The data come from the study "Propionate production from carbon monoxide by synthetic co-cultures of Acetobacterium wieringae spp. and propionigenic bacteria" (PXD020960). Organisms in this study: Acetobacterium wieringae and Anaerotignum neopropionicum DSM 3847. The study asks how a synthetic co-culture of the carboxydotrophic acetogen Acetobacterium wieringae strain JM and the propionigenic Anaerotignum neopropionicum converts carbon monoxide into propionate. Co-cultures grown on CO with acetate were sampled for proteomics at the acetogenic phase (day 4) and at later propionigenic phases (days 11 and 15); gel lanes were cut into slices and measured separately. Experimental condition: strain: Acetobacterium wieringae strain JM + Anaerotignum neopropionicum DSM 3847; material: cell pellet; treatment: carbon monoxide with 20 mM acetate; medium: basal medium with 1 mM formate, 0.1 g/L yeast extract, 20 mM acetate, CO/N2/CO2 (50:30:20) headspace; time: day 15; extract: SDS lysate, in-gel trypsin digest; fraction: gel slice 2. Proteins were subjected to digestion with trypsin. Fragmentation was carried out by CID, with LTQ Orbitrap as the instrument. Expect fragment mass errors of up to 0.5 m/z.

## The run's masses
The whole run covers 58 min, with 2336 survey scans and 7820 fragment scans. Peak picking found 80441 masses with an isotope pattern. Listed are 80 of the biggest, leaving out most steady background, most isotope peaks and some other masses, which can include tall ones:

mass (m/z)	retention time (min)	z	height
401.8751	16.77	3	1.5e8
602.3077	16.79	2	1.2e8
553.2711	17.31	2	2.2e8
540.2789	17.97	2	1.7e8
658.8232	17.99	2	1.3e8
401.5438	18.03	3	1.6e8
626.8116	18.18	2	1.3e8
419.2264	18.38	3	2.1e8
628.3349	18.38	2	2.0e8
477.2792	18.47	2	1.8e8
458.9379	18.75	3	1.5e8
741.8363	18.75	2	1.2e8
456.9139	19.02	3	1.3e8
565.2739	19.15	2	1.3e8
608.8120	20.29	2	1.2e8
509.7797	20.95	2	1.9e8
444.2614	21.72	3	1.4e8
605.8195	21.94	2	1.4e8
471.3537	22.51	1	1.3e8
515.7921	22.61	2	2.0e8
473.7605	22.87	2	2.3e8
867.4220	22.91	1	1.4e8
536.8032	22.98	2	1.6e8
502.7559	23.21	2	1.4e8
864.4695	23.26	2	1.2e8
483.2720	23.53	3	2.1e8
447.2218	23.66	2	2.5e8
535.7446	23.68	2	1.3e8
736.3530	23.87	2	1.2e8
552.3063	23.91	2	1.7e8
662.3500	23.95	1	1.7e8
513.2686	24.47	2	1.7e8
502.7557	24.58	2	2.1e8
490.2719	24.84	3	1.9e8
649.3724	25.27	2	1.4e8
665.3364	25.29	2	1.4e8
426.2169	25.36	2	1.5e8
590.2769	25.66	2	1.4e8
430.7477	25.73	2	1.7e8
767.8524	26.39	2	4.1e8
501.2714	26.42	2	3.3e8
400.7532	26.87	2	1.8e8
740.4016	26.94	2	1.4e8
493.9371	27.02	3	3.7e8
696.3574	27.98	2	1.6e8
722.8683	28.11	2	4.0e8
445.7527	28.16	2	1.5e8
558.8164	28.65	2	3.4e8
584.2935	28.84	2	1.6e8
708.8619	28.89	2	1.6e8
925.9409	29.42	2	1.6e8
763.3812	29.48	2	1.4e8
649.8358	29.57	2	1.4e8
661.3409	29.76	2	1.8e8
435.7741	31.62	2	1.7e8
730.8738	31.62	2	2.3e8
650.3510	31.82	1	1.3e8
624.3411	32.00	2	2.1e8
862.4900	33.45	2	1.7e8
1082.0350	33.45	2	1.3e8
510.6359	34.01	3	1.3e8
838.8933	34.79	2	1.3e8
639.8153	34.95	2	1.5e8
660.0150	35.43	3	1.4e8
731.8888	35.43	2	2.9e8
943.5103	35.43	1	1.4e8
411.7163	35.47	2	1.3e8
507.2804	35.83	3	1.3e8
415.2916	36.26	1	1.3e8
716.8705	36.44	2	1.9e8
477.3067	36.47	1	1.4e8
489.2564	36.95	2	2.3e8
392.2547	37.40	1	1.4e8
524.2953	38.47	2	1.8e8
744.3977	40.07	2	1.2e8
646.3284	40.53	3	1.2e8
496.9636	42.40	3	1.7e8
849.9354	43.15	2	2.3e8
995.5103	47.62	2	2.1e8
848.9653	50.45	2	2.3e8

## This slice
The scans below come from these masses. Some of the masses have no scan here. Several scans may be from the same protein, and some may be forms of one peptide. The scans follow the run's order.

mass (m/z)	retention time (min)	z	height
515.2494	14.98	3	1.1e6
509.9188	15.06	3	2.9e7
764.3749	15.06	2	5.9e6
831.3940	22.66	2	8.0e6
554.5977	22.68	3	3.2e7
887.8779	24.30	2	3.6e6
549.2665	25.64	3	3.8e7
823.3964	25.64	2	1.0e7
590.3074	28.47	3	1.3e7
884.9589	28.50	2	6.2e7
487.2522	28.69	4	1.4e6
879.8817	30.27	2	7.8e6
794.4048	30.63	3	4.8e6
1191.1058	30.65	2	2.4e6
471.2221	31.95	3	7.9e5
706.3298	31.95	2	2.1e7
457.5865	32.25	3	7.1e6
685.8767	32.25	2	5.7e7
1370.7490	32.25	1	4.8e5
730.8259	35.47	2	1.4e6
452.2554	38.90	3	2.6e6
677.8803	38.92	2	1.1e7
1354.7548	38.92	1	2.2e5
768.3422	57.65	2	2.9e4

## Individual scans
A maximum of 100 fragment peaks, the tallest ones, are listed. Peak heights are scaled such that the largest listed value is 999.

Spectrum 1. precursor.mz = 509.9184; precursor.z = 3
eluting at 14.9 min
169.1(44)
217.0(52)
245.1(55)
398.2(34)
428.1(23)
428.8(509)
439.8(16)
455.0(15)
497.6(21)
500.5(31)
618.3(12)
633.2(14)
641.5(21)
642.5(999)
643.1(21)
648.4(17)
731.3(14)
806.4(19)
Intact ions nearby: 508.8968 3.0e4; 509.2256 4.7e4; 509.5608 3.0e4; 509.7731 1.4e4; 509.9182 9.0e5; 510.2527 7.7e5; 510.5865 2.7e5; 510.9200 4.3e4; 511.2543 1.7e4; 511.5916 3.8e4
Fragment assignments: a2 = 217.0, b2 = 245.1, y11+++ = 428.8, y11++ = 642.5
Proposed sequence: LMPSNQC[Carbamidomethyl]HVTNVK
Match confidence: 0.90
From: Propanediol dehydratase large subunit (pduC, A0A1F2PG46, Acetobacterium wieringae)

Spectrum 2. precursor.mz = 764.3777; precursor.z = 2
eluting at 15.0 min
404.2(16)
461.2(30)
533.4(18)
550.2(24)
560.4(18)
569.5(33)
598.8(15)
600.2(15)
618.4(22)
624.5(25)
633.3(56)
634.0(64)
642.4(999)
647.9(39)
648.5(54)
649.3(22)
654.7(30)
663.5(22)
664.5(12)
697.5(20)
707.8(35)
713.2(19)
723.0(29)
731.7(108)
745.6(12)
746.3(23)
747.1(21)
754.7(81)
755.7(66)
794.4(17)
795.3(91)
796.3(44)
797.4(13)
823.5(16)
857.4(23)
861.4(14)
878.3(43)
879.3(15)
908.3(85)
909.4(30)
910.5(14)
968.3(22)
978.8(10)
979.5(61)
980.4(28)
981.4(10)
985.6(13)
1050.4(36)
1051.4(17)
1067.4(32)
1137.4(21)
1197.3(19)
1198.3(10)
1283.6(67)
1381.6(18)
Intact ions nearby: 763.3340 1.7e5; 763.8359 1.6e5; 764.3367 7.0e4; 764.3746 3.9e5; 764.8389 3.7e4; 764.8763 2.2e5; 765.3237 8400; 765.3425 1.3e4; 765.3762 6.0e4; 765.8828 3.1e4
Fragment assignments: y4 = 461.2, y9++ = 550.2, y11++ = 642.4, y12++ = 707.8, y7 = 857.4, b8 = 968.3, b9-NH3 = 1050.4, b9-NH3 isotope = 1051.4, b9 = 1067.4, y11 = 1283.6
Proposed sequence: LMPSNQC[Carbamidomethyl]HVTNVK
Match confidence: 0.99
From: Propanediol dehydratase large subunit (pduC, A0A1F2PG46, Acetobacterium wieringae)

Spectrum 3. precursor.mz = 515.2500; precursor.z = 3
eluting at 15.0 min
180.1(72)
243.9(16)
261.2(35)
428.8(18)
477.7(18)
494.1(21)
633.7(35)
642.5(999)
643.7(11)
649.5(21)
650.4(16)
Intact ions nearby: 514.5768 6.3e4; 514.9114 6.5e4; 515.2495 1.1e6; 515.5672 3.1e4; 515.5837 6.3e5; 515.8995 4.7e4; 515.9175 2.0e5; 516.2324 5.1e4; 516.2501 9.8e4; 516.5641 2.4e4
Fragment assignments: b2 = 261.2, y11++ = 642.5
Proposed sequence: LM[Oxidation]PSNQC[Carbamidomethyl]HVTNVK
Match confidence: 0.90
From: Propanediol dehydratase large subunit (pduC, A0A1F2PG46, Acetobacterium wieringae)

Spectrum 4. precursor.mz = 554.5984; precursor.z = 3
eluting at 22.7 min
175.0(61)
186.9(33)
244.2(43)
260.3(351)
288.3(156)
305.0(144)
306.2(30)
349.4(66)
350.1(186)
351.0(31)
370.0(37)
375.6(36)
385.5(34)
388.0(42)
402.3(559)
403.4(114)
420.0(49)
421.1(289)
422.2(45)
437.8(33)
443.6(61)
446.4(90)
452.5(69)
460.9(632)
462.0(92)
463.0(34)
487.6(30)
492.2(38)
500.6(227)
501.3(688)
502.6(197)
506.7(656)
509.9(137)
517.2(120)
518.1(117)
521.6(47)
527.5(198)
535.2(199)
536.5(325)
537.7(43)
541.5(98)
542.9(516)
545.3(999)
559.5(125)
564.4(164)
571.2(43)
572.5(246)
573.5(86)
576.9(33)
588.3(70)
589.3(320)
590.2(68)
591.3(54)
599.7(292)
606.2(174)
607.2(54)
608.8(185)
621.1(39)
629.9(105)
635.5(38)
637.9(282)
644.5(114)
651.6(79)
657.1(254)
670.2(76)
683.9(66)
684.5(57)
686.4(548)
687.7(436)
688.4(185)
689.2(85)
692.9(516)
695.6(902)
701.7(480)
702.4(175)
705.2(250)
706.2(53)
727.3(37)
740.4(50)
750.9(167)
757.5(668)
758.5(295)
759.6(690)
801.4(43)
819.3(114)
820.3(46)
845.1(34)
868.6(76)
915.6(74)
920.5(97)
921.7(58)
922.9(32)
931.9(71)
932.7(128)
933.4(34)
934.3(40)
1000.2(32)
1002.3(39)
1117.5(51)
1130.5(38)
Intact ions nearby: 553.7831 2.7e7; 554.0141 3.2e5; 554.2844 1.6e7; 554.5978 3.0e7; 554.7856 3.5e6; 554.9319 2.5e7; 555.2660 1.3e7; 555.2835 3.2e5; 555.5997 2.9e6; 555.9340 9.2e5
Fragment assignments: y2 = 260.3, y4 = 446.4, y13+++ = 506.7, b9++ = 509.9, b5-H2O = 517.2, b5 = 535.2, y5 = 545.3, b10++ = 559.5, y10++ = 564.4, b11++ = 608.8, y11++ = 637.9, y6 or b12++ = 644.5, b13-H2O++ = 692.9, y12++ = 695.6, b13++ = 701.7, y7 or y13++ = 759.6, y8 = 915.6, b10 = 1117.5
Proposed sequence: GSQDM[Oxidation]PDRDVVADLK
Match confidence: 0.99
From: Propanediol dehydratase large subunit (pduC, A0A1F2PG46, Acetobacterium wieringae)

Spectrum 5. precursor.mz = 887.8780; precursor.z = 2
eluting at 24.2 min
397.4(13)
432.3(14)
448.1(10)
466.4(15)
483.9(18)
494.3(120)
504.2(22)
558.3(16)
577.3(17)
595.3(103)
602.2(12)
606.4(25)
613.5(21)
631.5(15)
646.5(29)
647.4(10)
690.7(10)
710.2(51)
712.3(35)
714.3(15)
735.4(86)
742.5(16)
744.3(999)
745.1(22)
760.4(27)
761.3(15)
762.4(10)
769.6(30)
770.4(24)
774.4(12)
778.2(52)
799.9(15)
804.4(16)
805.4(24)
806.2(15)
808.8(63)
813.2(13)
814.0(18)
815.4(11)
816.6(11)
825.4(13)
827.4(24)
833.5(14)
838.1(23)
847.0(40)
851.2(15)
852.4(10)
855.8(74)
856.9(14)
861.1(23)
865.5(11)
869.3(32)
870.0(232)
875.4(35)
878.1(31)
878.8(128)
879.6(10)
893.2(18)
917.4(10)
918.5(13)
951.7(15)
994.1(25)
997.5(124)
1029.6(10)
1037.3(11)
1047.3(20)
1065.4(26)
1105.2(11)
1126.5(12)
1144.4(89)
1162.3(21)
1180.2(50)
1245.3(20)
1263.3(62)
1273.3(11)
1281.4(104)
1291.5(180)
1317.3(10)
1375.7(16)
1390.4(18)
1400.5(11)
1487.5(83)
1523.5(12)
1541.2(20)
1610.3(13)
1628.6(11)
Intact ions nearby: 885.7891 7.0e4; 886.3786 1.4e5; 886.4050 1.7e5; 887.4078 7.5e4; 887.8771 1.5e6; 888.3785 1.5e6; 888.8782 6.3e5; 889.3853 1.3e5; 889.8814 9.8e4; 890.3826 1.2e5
Fragment assignments: y4 = 494.3, y5 = 595.3, y11++ = 646.5, y6 = 710.2, y13-H2O++ = 735.4, y13++ = 744.3, b7-H2O = 760.4, b7-H2O isotope = 761.3, b7 = 778.2, y14++ = 808.8, b8-H2O = 875.4, parent-H2O++ = 878.8, y9 = 997.5, b10-H2O = 1047.3, b10 = 1065.4, y10 = 1144.4, b11-H2O = 1162.3, b11 = 1180.2, b12-H2O = 1263.3, b12 = 1281.4, y11 = 1291.5, y13 = 1487.5
Proposed sequence: GTEPVFM[Oxidation]DGDDTPYSK
Match confidence: 0.99
From: Propanediol dehydratase large subunit (pduC, A0A1F2PG46, Acetobacterium wieringae)

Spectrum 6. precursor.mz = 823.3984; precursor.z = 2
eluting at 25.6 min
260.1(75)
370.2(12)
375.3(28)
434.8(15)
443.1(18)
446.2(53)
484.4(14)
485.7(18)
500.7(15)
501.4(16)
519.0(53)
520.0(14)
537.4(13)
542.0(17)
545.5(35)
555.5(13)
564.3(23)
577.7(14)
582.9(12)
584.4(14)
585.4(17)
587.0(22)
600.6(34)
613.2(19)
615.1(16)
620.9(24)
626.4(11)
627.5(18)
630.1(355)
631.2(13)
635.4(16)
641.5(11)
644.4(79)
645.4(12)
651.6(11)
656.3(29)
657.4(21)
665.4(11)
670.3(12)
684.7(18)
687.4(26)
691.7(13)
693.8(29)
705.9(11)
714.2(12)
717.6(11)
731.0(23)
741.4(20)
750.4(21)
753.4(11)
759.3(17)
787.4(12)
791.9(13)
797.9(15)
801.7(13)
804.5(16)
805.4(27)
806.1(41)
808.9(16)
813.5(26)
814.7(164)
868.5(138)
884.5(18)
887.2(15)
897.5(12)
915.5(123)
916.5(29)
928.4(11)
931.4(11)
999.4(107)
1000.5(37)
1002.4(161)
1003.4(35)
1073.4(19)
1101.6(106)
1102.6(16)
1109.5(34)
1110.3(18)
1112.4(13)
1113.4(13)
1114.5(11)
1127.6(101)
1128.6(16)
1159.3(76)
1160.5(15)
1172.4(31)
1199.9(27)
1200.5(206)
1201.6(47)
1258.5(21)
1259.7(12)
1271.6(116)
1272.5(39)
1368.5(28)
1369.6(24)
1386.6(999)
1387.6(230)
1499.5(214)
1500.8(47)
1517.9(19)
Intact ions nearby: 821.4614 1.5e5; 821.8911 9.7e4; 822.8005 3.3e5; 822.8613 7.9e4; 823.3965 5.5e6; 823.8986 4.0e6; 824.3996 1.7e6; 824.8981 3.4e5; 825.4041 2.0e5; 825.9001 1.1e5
Relative to scan 4, the neutral mass is about 15.99 Da lighter. Shared peaks include scan 4's y2, y4, y5, y8 and y10++. Moved by the same mass, divided by the ion's charge: that scan's b10 to 1101.6, b13++ to 693.8, y11++ to 630.1, y12++ to 687.4.
Fragment assignments: y2 = 260.1, y3 = 375.3, y4 = 446.2, y5 = 545.5, y10++ = 564.3, y11-H2O++ = 620.9, y11++ = 630.1, y6 = 644.4, y6 isotope = 645.4, y12++ = 687.4, b13++ = 693.8, b14++ = 750.4, parent-H2O++ = 814.7, y8 = 915.5, y8 isotope = 916.5, b9 = 1002.4, b9 isotope = 1003.4, b10 = 1101.6, b10 isotope = 1102.6, y10 = 1127.6, y10 isotope = 1128.6, b11 = 1200.5, b11 isotope = 1201.6, y11 = 1258.5, y11 isotope = 1259.7, b12 = 1271.6, b12 isotope = 1272.5, b13-H2O = 1368.5, b13 = 1386.6, b13 isotope = 1387.6, b14 = 1499.5
Proposed sequence: GSQDMPDRDVVADLK
Match confidence: 0.99
From: Propanediol dehydratase large subunit (pduC, A0A1F2PG46, Acetobacterium wieringae)

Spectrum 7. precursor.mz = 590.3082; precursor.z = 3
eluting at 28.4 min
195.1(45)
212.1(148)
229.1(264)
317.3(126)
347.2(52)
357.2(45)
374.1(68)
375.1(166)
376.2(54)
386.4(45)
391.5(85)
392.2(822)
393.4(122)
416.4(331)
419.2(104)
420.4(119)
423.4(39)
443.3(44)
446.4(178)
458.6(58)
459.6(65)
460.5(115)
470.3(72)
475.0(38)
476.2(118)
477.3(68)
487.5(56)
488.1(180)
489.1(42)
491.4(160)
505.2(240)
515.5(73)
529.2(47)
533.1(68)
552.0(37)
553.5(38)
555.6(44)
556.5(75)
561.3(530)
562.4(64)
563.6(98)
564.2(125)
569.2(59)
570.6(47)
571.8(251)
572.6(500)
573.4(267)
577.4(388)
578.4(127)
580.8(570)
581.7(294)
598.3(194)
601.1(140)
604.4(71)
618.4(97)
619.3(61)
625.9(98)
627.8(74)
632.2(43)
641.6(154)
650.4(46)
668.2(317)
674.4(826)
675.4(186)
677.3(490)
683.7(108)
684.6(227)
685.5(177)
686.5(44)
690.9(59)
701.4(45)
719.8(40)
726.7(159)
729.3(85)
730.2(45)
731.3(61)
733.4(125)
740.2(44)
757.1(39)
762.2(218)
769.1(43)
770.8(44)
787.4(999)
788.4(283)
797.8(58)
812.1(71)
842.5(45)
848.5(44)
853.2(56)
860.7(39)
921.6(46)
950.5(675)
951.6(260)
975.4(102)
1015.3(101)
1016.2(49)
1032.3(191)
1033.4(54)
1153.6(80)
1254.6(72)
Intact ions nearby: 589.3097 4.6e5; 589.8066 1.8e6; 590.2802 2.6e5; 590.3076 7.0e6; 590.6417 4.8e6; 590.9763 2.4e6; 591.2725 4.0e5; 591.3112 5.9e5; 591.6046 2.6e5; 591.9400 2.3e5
Fragment assignments: b2 = 229.1, y3 = 317.3, b4 = 357.2, y4 = 416.4, b9-H2O++ = 446.4, b5 = 470.3, y9++ = 488.1, b11++ = 577.4, b6 = 598.3, b12++ = 627.8, y12++ = 650.4, b13-H2O++ = 668.2, b13++ = 677.3, y7 = 731.3, y9 = 975.4, b11 = 1153.6, b12 = 1254.6
Proposed sequence: IDAGLQPVDEDTVVAAR
Match confidence: 0.99
From: Propanediol dehydratase large subunit (pduC, A0A1F2PG46, Acetobacterium wieringae)

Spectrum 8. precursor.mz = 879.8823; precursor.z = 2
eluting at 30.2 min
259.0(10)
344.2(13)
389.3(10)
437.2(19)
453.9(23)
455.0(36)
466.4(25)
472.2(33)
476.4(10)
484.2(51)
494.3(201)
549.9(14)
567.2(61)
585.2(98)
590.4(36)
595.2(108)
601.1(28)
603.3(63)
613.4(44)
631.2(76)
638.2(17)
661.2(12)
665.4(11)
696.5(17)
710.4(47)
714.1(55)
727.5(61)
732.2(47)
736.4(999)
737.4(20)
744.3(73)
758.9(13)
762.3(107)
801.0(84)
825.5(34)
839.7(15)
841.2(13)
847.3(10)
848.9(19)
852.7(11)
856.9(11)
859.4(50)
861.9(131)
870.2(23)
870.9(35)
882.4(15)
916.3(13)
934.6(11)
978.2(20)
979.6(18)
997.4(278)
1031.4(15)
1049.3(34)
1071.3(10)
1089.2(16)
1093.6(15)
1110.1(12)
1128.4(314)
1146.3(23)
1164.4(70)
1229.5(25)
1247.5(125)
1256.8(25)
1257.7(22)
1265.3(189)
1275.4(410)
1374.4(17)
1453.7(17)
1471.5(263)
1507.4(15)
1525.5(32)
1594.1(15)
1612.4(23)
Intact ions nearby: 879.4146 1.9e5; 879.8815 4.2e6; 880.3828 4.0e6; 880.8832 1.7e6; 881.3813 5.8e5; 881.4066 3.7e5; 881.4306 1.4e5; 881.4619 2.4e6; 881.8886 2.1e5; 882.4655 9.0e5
Relative to scan 5, this peptide measures about 15.99 Da lighter. Shared peaks include scan 5's y4, y5, y6 and y9. Shifted by that mass: scan 5's b7 to 762.3, b10 to 1049.3, b11 to 1164.4, b12 to 1265.3, y10 to 1128.4.
Fragment assignments: b5 = 484.2, y4 = 494.3, y5 = 595.2, a6 = 603.3, b6 = 631.2, y6 = 710.4, y13++ = 736.4, b7-H2O = 744.3, b7 = 762.3, y14++ = 801.0, y7 = 825.5, b8-H2O = 859.4, parent-H2O++ = 870.9, b9-H2O = 916.3, y9 = 997.4, b10-H2O = 1031.4, b10 = 1049.3, y10 = 1128.4, b11-H2O = 1146.3, b11 = 1164.4, b12-H2O = 1247.5, b12 = 1265.3, y11 = 1275.4, y13 = 1471.5, b14 = 1525.5
Proposed sequence: GTEPVFMDGDDTPYSK
Match confidence: 0.99
From: Propanediol dehydratase large subunit (pduC, A0A1F2PG46, Acetobacterium wieringae)

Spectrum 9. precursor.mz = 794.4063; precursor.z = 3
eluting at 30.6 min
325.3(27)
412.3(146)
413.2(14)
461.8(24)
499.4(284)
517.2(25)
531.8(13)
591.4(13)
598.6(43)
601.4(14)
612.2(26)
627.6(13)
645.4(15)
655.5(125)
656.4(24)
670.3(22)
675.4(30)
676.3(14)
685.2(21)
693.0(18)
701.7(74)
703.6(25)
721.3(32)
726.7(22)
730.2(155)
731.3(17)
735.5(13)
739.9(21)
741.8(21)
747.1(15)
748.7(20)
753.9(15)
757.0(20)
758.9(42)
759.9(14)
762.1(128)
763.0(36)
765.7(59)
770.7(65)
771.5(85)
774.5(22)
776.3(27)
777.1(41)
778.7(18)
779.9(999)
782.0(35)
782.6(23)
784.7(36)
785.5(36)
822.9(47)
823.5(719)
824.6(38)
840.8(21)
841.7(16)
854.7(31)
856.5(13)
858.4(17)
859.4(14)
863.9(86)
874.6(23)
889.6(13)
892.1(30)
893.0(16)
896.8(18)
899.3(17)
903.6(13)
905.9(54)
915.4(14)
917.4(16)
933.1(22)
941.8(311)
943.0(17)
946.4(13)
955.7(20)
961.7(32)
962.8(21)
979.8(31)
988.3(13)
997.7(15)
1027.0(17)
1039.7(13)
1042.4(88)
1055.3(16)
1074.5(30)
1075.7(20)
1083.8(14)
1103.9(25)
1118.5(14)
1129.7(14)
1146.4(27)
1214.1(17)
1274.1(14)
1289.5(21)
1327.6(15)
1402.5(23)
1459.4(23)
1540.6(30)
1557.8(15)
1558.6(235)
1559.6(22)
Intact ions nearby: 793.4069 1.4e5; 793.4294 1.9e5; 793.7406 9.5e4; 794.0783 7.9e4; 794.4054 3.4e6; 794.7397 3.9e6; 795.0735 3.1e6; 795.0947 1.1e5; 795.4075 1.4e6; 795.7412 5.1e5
Fragment assignments: y9++ = 412.3, y10++ = 461.8, y5 = 499.4, y6 = 598.6, y7 = 655.5, y7 isotope = 656.4, b16++ = 730.2, b17++ = 779.9, y9 = 823.5, y9 isotope = 824.6, b19++ = 863.9, b21-H2O++ = 933.1, b21++ = 941.8, b12 = 1042.4, b14 = 1289.5, b15 = 1402.5, b17 = 1558.6, b17 isotope = 1559.6
Proposed sequence: GAGVQGSQNGSVSC[Carbamidomethyl]IGVPAGVPGGIR
Match confidence: 0.99
From: Propanediol dehydratase large subunit (pduC, A0A1F2PG46, Acetobacterium wieringae)

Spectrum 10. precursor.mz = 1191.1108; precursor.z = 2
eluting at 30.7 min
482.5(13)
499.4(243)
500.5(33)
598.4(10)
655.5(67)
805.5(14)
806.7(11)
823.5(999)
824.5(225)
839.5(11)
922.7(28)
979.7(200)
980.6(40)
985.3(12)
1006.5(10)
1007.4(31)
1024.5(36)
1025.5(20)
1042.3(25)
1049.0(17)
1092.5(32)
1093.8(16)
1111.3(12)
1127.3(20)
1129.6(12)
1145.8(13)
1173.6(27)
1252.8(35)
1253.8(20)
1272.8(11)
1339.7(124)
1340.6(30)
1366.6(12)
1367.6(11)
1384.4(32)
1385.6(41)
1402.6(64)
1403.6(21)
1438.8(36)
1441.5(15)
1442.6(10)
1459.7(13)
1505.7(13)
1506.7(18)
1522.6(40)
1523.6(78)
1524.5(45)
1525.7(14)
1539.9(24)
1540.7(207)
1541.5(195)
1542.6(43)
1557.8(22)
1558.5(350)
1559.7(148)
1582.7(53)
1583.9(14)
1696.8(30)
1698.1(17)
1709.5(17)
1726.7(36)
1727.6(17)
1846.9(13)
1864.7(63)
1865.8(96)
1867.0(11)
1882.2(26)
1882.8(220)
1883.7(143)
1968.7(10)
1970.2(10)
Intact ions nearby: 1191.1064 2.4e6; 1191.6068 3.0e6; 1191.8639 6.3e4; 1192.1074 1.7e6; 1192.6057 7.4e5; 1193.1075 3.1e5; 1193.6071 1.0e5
The same neutral mass as scan 9, in a different charge state and at about the same time. Shared peaks include that scan's b12, b15, b17, y5, y6, y7 and y9.
Fragment assignments: y5 = 499.4, y5 isotope = 500.5, y6 = 598.4, y7 = 655.5, y9 = 823.5, y9 isotope = 824.5, y10 = 922.7, y11 = 979.7, y11 isotope = 980.6, b12-H2O = 1024.5, b12 = 1042.3, y12 = 1092.5, y24++ = 1127.3, y13 = 1252.8, y13 isotope = 1253.8, y14 = 1339.7, y14 isotope = 1340.6, b15-NH3 = 1385.6, b15 = 1402.6, b15 isotope = 1403.6, y15 = 1438.8, b17-H2O = 1540.7, b17-H2O isotope = 1541.5, b17 = 1558.5, b17 isotope = 1559.7, y17 = 1582.7, y17 isotope = 1583.9, y18 = 1696.8, b19 = 1726.7, b19 isotope = 1727.6, b21-H2O = 1864.7, b21-NH3 = 1865.8, b21-NH3 isotope = 1867.0, b21 = 1882.8, b21 isotope = 1883.7
Proposed sequence: GAGVQGSQNGSVSC[Carbamidomethyl]IGVPAGVPGGIR
Match confidence: 0.99
From: Propanediol dehydratase large subunit (pduC, A0A1F2PG46, Acetobacterium wieringae)

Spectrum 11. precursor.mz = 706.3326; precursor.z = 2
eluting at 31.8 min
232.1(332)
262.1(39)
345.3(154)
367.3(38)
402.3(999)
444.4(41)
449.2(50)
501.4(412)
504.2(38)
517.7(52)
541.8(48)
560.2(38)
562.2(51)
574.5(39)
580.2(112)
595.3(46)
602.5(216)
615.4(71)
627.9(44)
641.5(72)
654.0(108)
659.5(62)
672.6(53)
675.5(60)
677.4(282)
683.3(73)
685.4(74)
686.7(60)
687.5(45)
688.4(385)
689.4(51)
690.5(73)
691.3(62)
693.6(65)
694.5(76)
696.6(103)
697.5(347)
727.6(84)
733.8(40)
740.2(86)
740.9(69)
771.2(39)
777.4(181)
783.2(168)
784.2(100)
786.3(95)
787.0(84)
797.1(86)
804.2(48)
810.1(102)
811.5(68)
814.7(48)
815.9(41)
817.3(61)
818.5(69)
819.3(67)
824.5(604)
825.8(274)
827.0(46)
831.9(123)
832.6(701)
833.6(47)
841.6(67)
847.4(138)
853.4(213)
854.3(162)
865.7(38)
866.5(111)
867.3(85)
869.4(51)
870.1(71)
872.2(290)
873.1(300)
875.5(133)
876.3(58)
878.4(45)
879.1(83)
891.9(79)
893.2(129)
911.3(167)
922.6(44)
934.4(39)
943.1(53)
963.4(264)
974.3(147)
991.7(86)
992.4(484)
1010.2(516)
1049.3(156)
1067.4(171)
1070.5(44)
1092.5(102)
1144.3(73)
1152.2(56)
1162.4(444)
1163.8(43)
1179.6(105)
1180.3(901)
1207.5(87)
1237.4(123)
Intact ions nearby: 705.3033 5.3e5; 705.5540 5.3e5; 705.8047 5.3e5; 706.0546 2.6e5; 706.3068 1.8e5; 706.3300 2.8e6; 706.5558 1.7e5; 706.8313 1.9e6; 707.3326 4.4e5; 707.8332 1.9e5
Fragment assignments: y2 = 232.1, y3 = 345.3, y4 = 402.3, b4 = 449.2, y5 = 501.4, b5-H2O = 562.2, b5 = 580.2, y6 = 602.5, y7-H2O = 685.4, parent-H2O++ = 697.5, b7 = 810.1, y8 = 832.6, y8 isotope = 833.6, b8-H2O = 893.2, b8 = 911.3, y9 = 963.4, b9-H2O = 992.4, b9 = 1010.2, b10-H2O = 1049.3, b10 = 1067.4, y10 = 1092.5, b11-H2O = 1162.4, b11 = 1180.3, y11 = 1207.5, b12 = 1237.4
Proposed sequence: GFDEMETTVGIGR
Match confidence: 0.99
From: Propanediol dehydratase large subunit (pduC, A0A1F2PG46, Acetobacterium wieringae)

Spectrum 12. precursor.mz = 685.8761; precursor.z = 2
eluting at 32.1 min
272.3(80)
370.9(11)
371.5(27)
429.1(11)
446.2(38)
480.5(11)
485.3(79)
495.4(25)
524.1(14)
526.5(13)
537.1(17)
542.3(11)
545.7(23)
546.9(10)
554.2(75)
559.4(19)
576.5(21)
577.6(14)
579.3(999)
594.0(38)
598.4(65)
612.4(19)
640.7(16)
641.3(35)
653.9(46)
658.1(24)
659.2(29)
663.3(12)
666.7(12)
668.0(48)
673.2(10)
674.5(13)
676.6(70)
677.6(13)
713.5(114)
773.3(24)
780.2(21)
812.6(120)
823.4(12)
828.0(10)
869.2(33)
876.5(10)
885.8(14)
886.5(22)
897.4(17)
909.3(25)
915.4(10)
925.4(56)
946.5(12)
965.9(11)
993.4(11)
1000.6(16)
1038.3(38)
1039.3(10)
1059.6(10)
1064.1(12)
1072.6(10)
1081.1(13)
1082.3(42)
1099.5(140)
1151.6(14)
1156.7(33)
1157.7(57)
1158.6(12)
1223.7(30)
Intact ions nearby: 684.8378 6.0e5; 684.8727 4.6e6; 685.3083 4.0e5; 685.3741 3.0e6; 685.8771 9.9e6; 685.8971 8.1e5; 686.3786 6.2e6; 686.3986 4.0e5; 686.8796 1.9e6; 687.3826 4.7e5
Fragment assignments: y2 = 272.3, y3 = 371.5, b4 = 446.2, y4 = 485.3, y10++ = 594.0, y5 = 598.4, b6-NH3 = 641.3, y6 = 713.5, b7 = 773.3, y7 = 812.6, b8 = 886.5, y8 = 925.4, b10 = 1099.5
Proposed sequence: IANM[Oxidation]LVDINVPR
Match confidence: 0.99
From: Propanediol dehydratase large subunit (pduC, A0A1F2PG46, Acetobacterium wieringae)

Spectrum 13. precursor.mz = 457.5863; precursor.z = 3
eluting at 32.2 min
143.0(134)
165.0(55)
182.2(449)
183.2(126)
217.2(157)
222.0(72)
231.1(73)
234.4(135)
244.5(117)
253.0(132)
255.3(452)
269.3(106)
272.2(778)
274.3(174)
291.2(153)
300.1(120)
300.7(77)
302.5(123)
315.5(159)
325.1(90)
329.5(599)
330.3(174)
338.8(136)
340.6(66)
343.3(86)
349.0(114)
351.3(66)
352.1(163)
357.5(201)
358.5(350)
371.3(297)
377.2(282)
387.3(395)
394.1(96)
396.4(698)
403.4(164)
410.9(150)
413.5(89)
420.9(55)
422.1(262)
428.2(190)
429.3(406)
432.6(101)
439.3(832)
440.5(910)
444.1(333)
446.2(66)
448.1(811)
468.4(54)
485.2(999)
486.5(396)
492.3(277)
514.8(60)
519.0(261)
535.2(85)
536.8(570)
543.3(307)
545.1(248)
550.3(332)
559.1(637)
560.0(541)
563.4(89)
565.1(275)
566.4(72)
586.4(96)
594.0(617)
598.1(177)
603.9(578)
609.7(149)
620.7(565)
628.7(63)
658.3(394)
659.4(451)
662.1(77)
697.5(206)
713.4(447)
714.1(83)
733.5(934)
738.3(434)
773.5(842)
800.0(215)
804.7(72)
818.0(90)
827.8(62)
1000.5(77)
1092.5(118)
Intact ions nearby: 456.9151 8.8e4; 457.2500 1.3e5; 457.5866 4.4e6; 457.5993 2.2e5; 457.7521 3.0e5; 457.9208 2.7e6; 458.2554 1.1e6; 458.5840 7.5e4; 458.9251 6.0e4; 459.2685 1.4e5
Same neutral mass as scan 12, in a different charge state and at about the same time. Recurring here: scan 12's b4, b7, y2, y3, y4, y6 and y10++.
Fragment assignments: y2 = 272.2, b6++ = 329.5, y6++ = 357.5, y3 = 371.3, b7++ = 387.3, b4-H2O = 428.2, b8++ = 444.1, b4 = 446.2, y4 = 485.2, y9++ = 536.8, b10++ = 550.3, b5 = 559.1, y10++ = 594.0, b6 = 658.3, y6 = 713.4, b7 = 773.5, b9 = 1000.5
Proposed sequence: IANM[Oxidation]LVDINVPR
Match confidence: 0.99
From: Propanediol dehydratase large subunit (pduC, A0A1F2PG46, Acetobacterium wieringae)

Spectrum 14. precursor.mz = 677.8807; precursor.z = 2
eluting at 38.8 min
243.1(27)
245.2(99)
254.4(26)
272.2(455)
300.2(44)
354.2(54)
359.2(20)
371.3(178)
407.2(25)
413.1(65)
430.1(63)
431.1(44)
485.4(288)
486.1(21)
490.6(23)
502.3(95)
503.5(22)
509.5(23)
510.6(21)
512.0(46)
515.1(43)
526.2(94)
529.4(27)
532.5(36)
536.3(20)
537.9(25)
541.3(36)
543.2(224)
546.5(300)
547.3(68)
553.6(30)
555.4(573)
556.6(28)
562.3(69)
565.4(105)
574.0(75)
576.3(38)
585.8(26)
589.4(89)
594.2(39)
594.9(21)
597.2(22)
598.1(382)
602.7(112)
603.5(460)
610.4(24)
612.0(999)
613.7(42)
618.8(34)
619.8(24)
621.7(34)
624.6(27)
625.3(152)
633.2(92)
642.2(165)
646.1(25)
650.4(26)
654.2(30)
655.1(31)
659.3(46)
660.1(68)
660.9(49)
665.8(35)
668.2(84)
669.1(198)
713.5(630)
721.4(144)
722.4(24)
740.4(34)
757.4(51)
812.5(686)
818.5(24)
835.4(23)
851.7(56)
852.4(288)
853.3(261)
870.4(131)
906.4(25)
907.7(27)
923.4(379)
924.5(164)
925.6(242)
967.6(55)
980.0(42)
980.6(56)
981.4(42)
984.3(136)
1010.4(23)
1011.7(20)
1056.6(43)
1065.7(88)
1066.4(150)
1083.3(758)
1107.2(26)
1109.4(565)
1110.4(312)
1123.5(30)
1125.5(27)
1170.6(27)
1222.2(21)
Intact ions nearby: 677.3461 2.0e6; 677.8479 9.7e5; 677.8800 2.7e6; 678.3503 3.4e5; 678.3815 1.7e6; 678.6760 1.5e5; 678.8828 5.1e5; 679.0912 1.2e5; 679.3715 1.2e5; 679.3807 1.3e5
Relative to scan 13, this peptide measures about 15.99 Da lighter. Recurring here: that scan's y2, y3, y4 and y6. Moved by the same mass: that scan's b4 to 430.1, b5 to 543.2, b6 to 642.2, b7 to 757.4, b9 to 984.3.
Fragment assignments: y2 = 272.2, y3-NH3 = 354.2, y3 = 371.3, b4-NH3 = 413.1, b4 = 430.1, y4 = 485.4, b5-NH3 = 526.2, b5 = 543.2, y5 = 598.1, b6-NH3 = 625.3, b6 = 642.2, parent-H2O++ = 669.1, y6 = 713.5, b7-NH3 = 740.4, b7 = 757.4, y7 = 812.5, b8-H2O = 852.4, b8 = 870.4, y8 = 925.6, b9-NH3 = 967.6, b9 = 984.3, y9 = 1056.6, b10-H2O = 1065.7, y10 = 1170.6
Proposed sequence: IANMLVDINVPR
Match confidence: 0.99
From: Propanediol dehydratase large subunit (pduC, A0A1F2PG46, Acetobacterium wieringae)

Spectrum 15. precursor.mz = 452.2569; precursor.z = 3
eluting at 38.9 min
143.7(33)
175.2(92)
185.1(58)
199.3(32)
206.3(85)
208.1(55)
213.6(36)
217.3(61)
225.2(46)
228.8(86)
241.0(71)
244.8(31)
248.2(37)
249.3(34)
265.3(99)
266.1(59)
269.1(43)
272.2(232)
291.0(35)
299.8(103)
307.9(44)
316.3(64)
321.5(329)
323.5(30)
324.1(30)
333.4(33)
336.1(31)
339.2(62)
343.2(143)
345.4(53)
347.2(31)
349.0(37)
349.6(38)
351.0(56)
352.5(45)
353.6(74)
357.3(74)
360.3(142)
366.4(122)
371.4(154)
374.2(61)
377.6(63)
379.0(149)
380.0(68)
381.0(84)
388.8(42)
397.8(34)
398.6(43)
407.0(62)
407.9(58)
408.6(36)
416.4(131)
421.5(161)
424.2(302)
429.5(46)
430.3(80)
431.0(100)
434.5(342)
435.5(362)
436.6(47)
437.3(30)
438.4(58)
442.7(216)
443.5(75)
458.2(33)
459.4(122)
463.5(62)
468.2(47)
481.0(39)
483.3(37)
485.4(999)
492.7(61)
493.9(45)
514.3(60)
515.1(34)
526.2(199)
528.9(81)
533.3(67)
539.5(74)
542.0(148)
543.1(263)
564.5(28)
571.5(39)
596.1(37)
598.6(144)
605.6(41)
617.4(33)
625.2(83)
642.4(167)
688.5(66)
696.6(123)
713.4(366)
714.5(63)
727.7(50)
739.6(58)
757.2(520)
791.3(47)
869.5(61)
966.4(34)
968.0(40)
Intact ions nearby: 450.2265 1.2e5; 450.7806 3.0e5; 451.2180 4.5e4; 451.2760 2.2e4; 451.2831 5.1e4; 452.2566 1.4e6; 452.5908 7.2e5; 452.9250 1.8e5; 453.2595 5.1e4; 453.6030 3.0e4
The same neutral mass as scan 14, at another charge and at about the same time. The peaks in common include scan 14's b5, b6, b7, y2, y3, y4, y5 and y6.
Fragment assignments: y1 = 175.2, b2 = 185.1, y2 = 272.2, y5++ = 299.8, b6++ = 321.5, y3 = 371.4, b7++ = 379.0, b4 = 430.3, b8++ = 435.5, y4 = 485.4, b5-NH3 = 526.2, y9++ = 528.9, b5 = 543.1, y5 = 598.6, b6 = 642.4, y6 = 713.4, y6 isotope = 714.5, b7 = 757.2
Proposed sequence: IANMLVDINVPR
Match confidence: 0.99
From: Propanediol dehydratase large subunit (pduC, A0A1F2PG46, Acetobacterium wieringae)

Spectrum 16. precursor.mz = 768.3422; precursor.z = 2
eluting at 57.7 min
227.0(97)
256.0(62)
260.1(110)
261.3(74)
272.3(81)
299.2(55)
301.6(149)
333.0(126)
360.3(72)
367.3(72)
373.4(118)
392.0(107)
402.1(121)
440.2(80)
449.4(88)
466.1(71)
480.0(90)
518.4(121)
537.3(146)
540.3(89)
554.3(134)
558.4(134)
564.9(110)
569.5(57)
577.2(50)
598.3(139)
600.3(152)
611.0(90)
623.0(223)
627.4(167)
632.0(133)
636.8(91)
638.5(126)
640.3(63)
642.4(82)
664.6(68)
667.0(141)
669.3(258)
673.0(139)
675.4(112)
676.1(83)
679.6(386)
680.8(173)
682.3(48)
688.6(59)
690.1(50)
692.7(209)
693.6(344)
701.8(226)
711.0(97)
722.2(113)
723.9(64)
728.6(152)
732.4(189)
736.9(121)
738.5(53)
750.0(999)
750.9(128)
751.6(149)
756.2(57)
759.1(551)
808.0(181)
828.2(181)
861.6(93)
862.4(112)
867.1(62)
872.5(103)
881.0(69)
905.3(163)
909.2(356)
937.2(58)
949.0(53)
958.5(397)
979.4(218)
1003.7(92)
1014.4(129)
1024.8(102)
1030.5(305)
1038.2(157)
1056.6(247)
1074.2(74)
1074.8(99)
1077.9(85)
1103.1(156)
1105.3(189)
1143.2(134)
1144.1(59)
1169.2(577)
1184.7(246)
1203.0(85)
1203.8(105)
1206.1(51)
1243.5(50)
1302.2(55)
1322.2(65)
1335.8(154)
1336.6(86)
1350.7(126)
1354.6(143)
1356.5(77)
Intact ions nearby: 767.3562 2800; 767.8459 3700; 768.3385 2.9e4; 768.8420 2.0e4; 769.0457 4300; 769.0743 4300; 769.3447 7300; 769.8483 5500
Fragment assignments: y3 = 367.3, y5 = 627.4, parent-H2O++ = 759.1, b8 = 909.2, b12 = 1354.6
Proposed sequence: ADFDMLDTFIANY
Match confidence: 0.99
From: Propanediol dehydratase large subunit (pduC, A0A1F2PG46, Acetobacterium wieringae)

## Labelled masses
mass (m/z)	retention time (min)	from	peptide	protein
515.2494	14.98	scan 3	LM[Oxidation]PSNQC[Carbamidomethyl]HVTNVK	pduC
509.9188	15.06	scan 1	LMPSNQC[Carbamidomethyl]HVTNVK	pduC
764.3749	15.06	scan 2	LMPSNQC[Carbamidomethyl]HVTNVK	pduC
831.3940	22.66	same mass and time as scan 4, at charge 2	GSQDM[Oxidation]PDRDVVADLK	pduC
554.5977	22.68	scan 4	GSQDM[Oxidation]PDRDVVADLK	pduC
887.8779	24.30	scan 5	GTEPVFM[Oxidation]DGDDTPYSK	pduC
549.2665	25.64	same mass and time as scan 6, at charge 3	GSQDMPDRDVVADLK	pduC
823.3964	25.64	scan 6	GSQDMPDRDVVADLK	pduC
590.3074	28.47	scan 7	IDAGLQPVDEDTVVAAR	pduC
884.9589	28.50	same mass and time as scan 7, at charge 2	IDAGLQPVDEDTVVAAR	pduC
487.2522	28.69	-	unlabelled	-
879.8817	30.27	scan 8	GTEPVFMDGDDTPYSK	pduC
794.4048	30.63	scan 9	GAGVQGSQNGSVSC[Carbamidomethyl]IGVPAGVPGGIR	pduC
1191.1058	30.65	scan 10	GAGVQGSQNGSVSC[Carbamidomethyl]IGVPAGVPGGIR	pduC
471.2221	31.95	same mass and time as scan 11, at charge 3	GFDEMETTVGIGR	pduC
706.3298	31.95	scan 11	GFDEMETTVGIGR	pduC
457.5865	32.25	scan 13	IANM[Oxidation]LVDINVPR	pduC
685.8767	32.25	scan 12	IANM[Oxidation]LVDINVPR	pduC
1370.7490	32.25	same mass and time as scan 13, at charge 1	IANM[Oxidation]LVDINVPR	pduC
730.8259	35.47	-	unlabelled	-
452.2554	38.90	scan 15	IANMLVDINVPR	pduC
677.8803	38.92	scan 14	IANMLVDINVPR	pduC
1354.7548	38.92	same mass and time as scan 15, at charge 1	IANMLVDINVPR	pduC
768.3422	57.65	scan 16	ADFDMLDTFIANY	pduC

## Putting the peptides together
- Scans 1, 2, 3, 4, 5, 6, 7, 8, 9, 10, 11, 12, 13, 14, 15 and 16: 8 peptides of Propanediol dehydratase large subunit (pduC, A0A1F2PG46, Acetobacterium wieringae). These scans cover residues 57-69, 87-98, 136-148, 165-177, 227-242, 289-314, 396-412 and 444-458 of its 553 residues.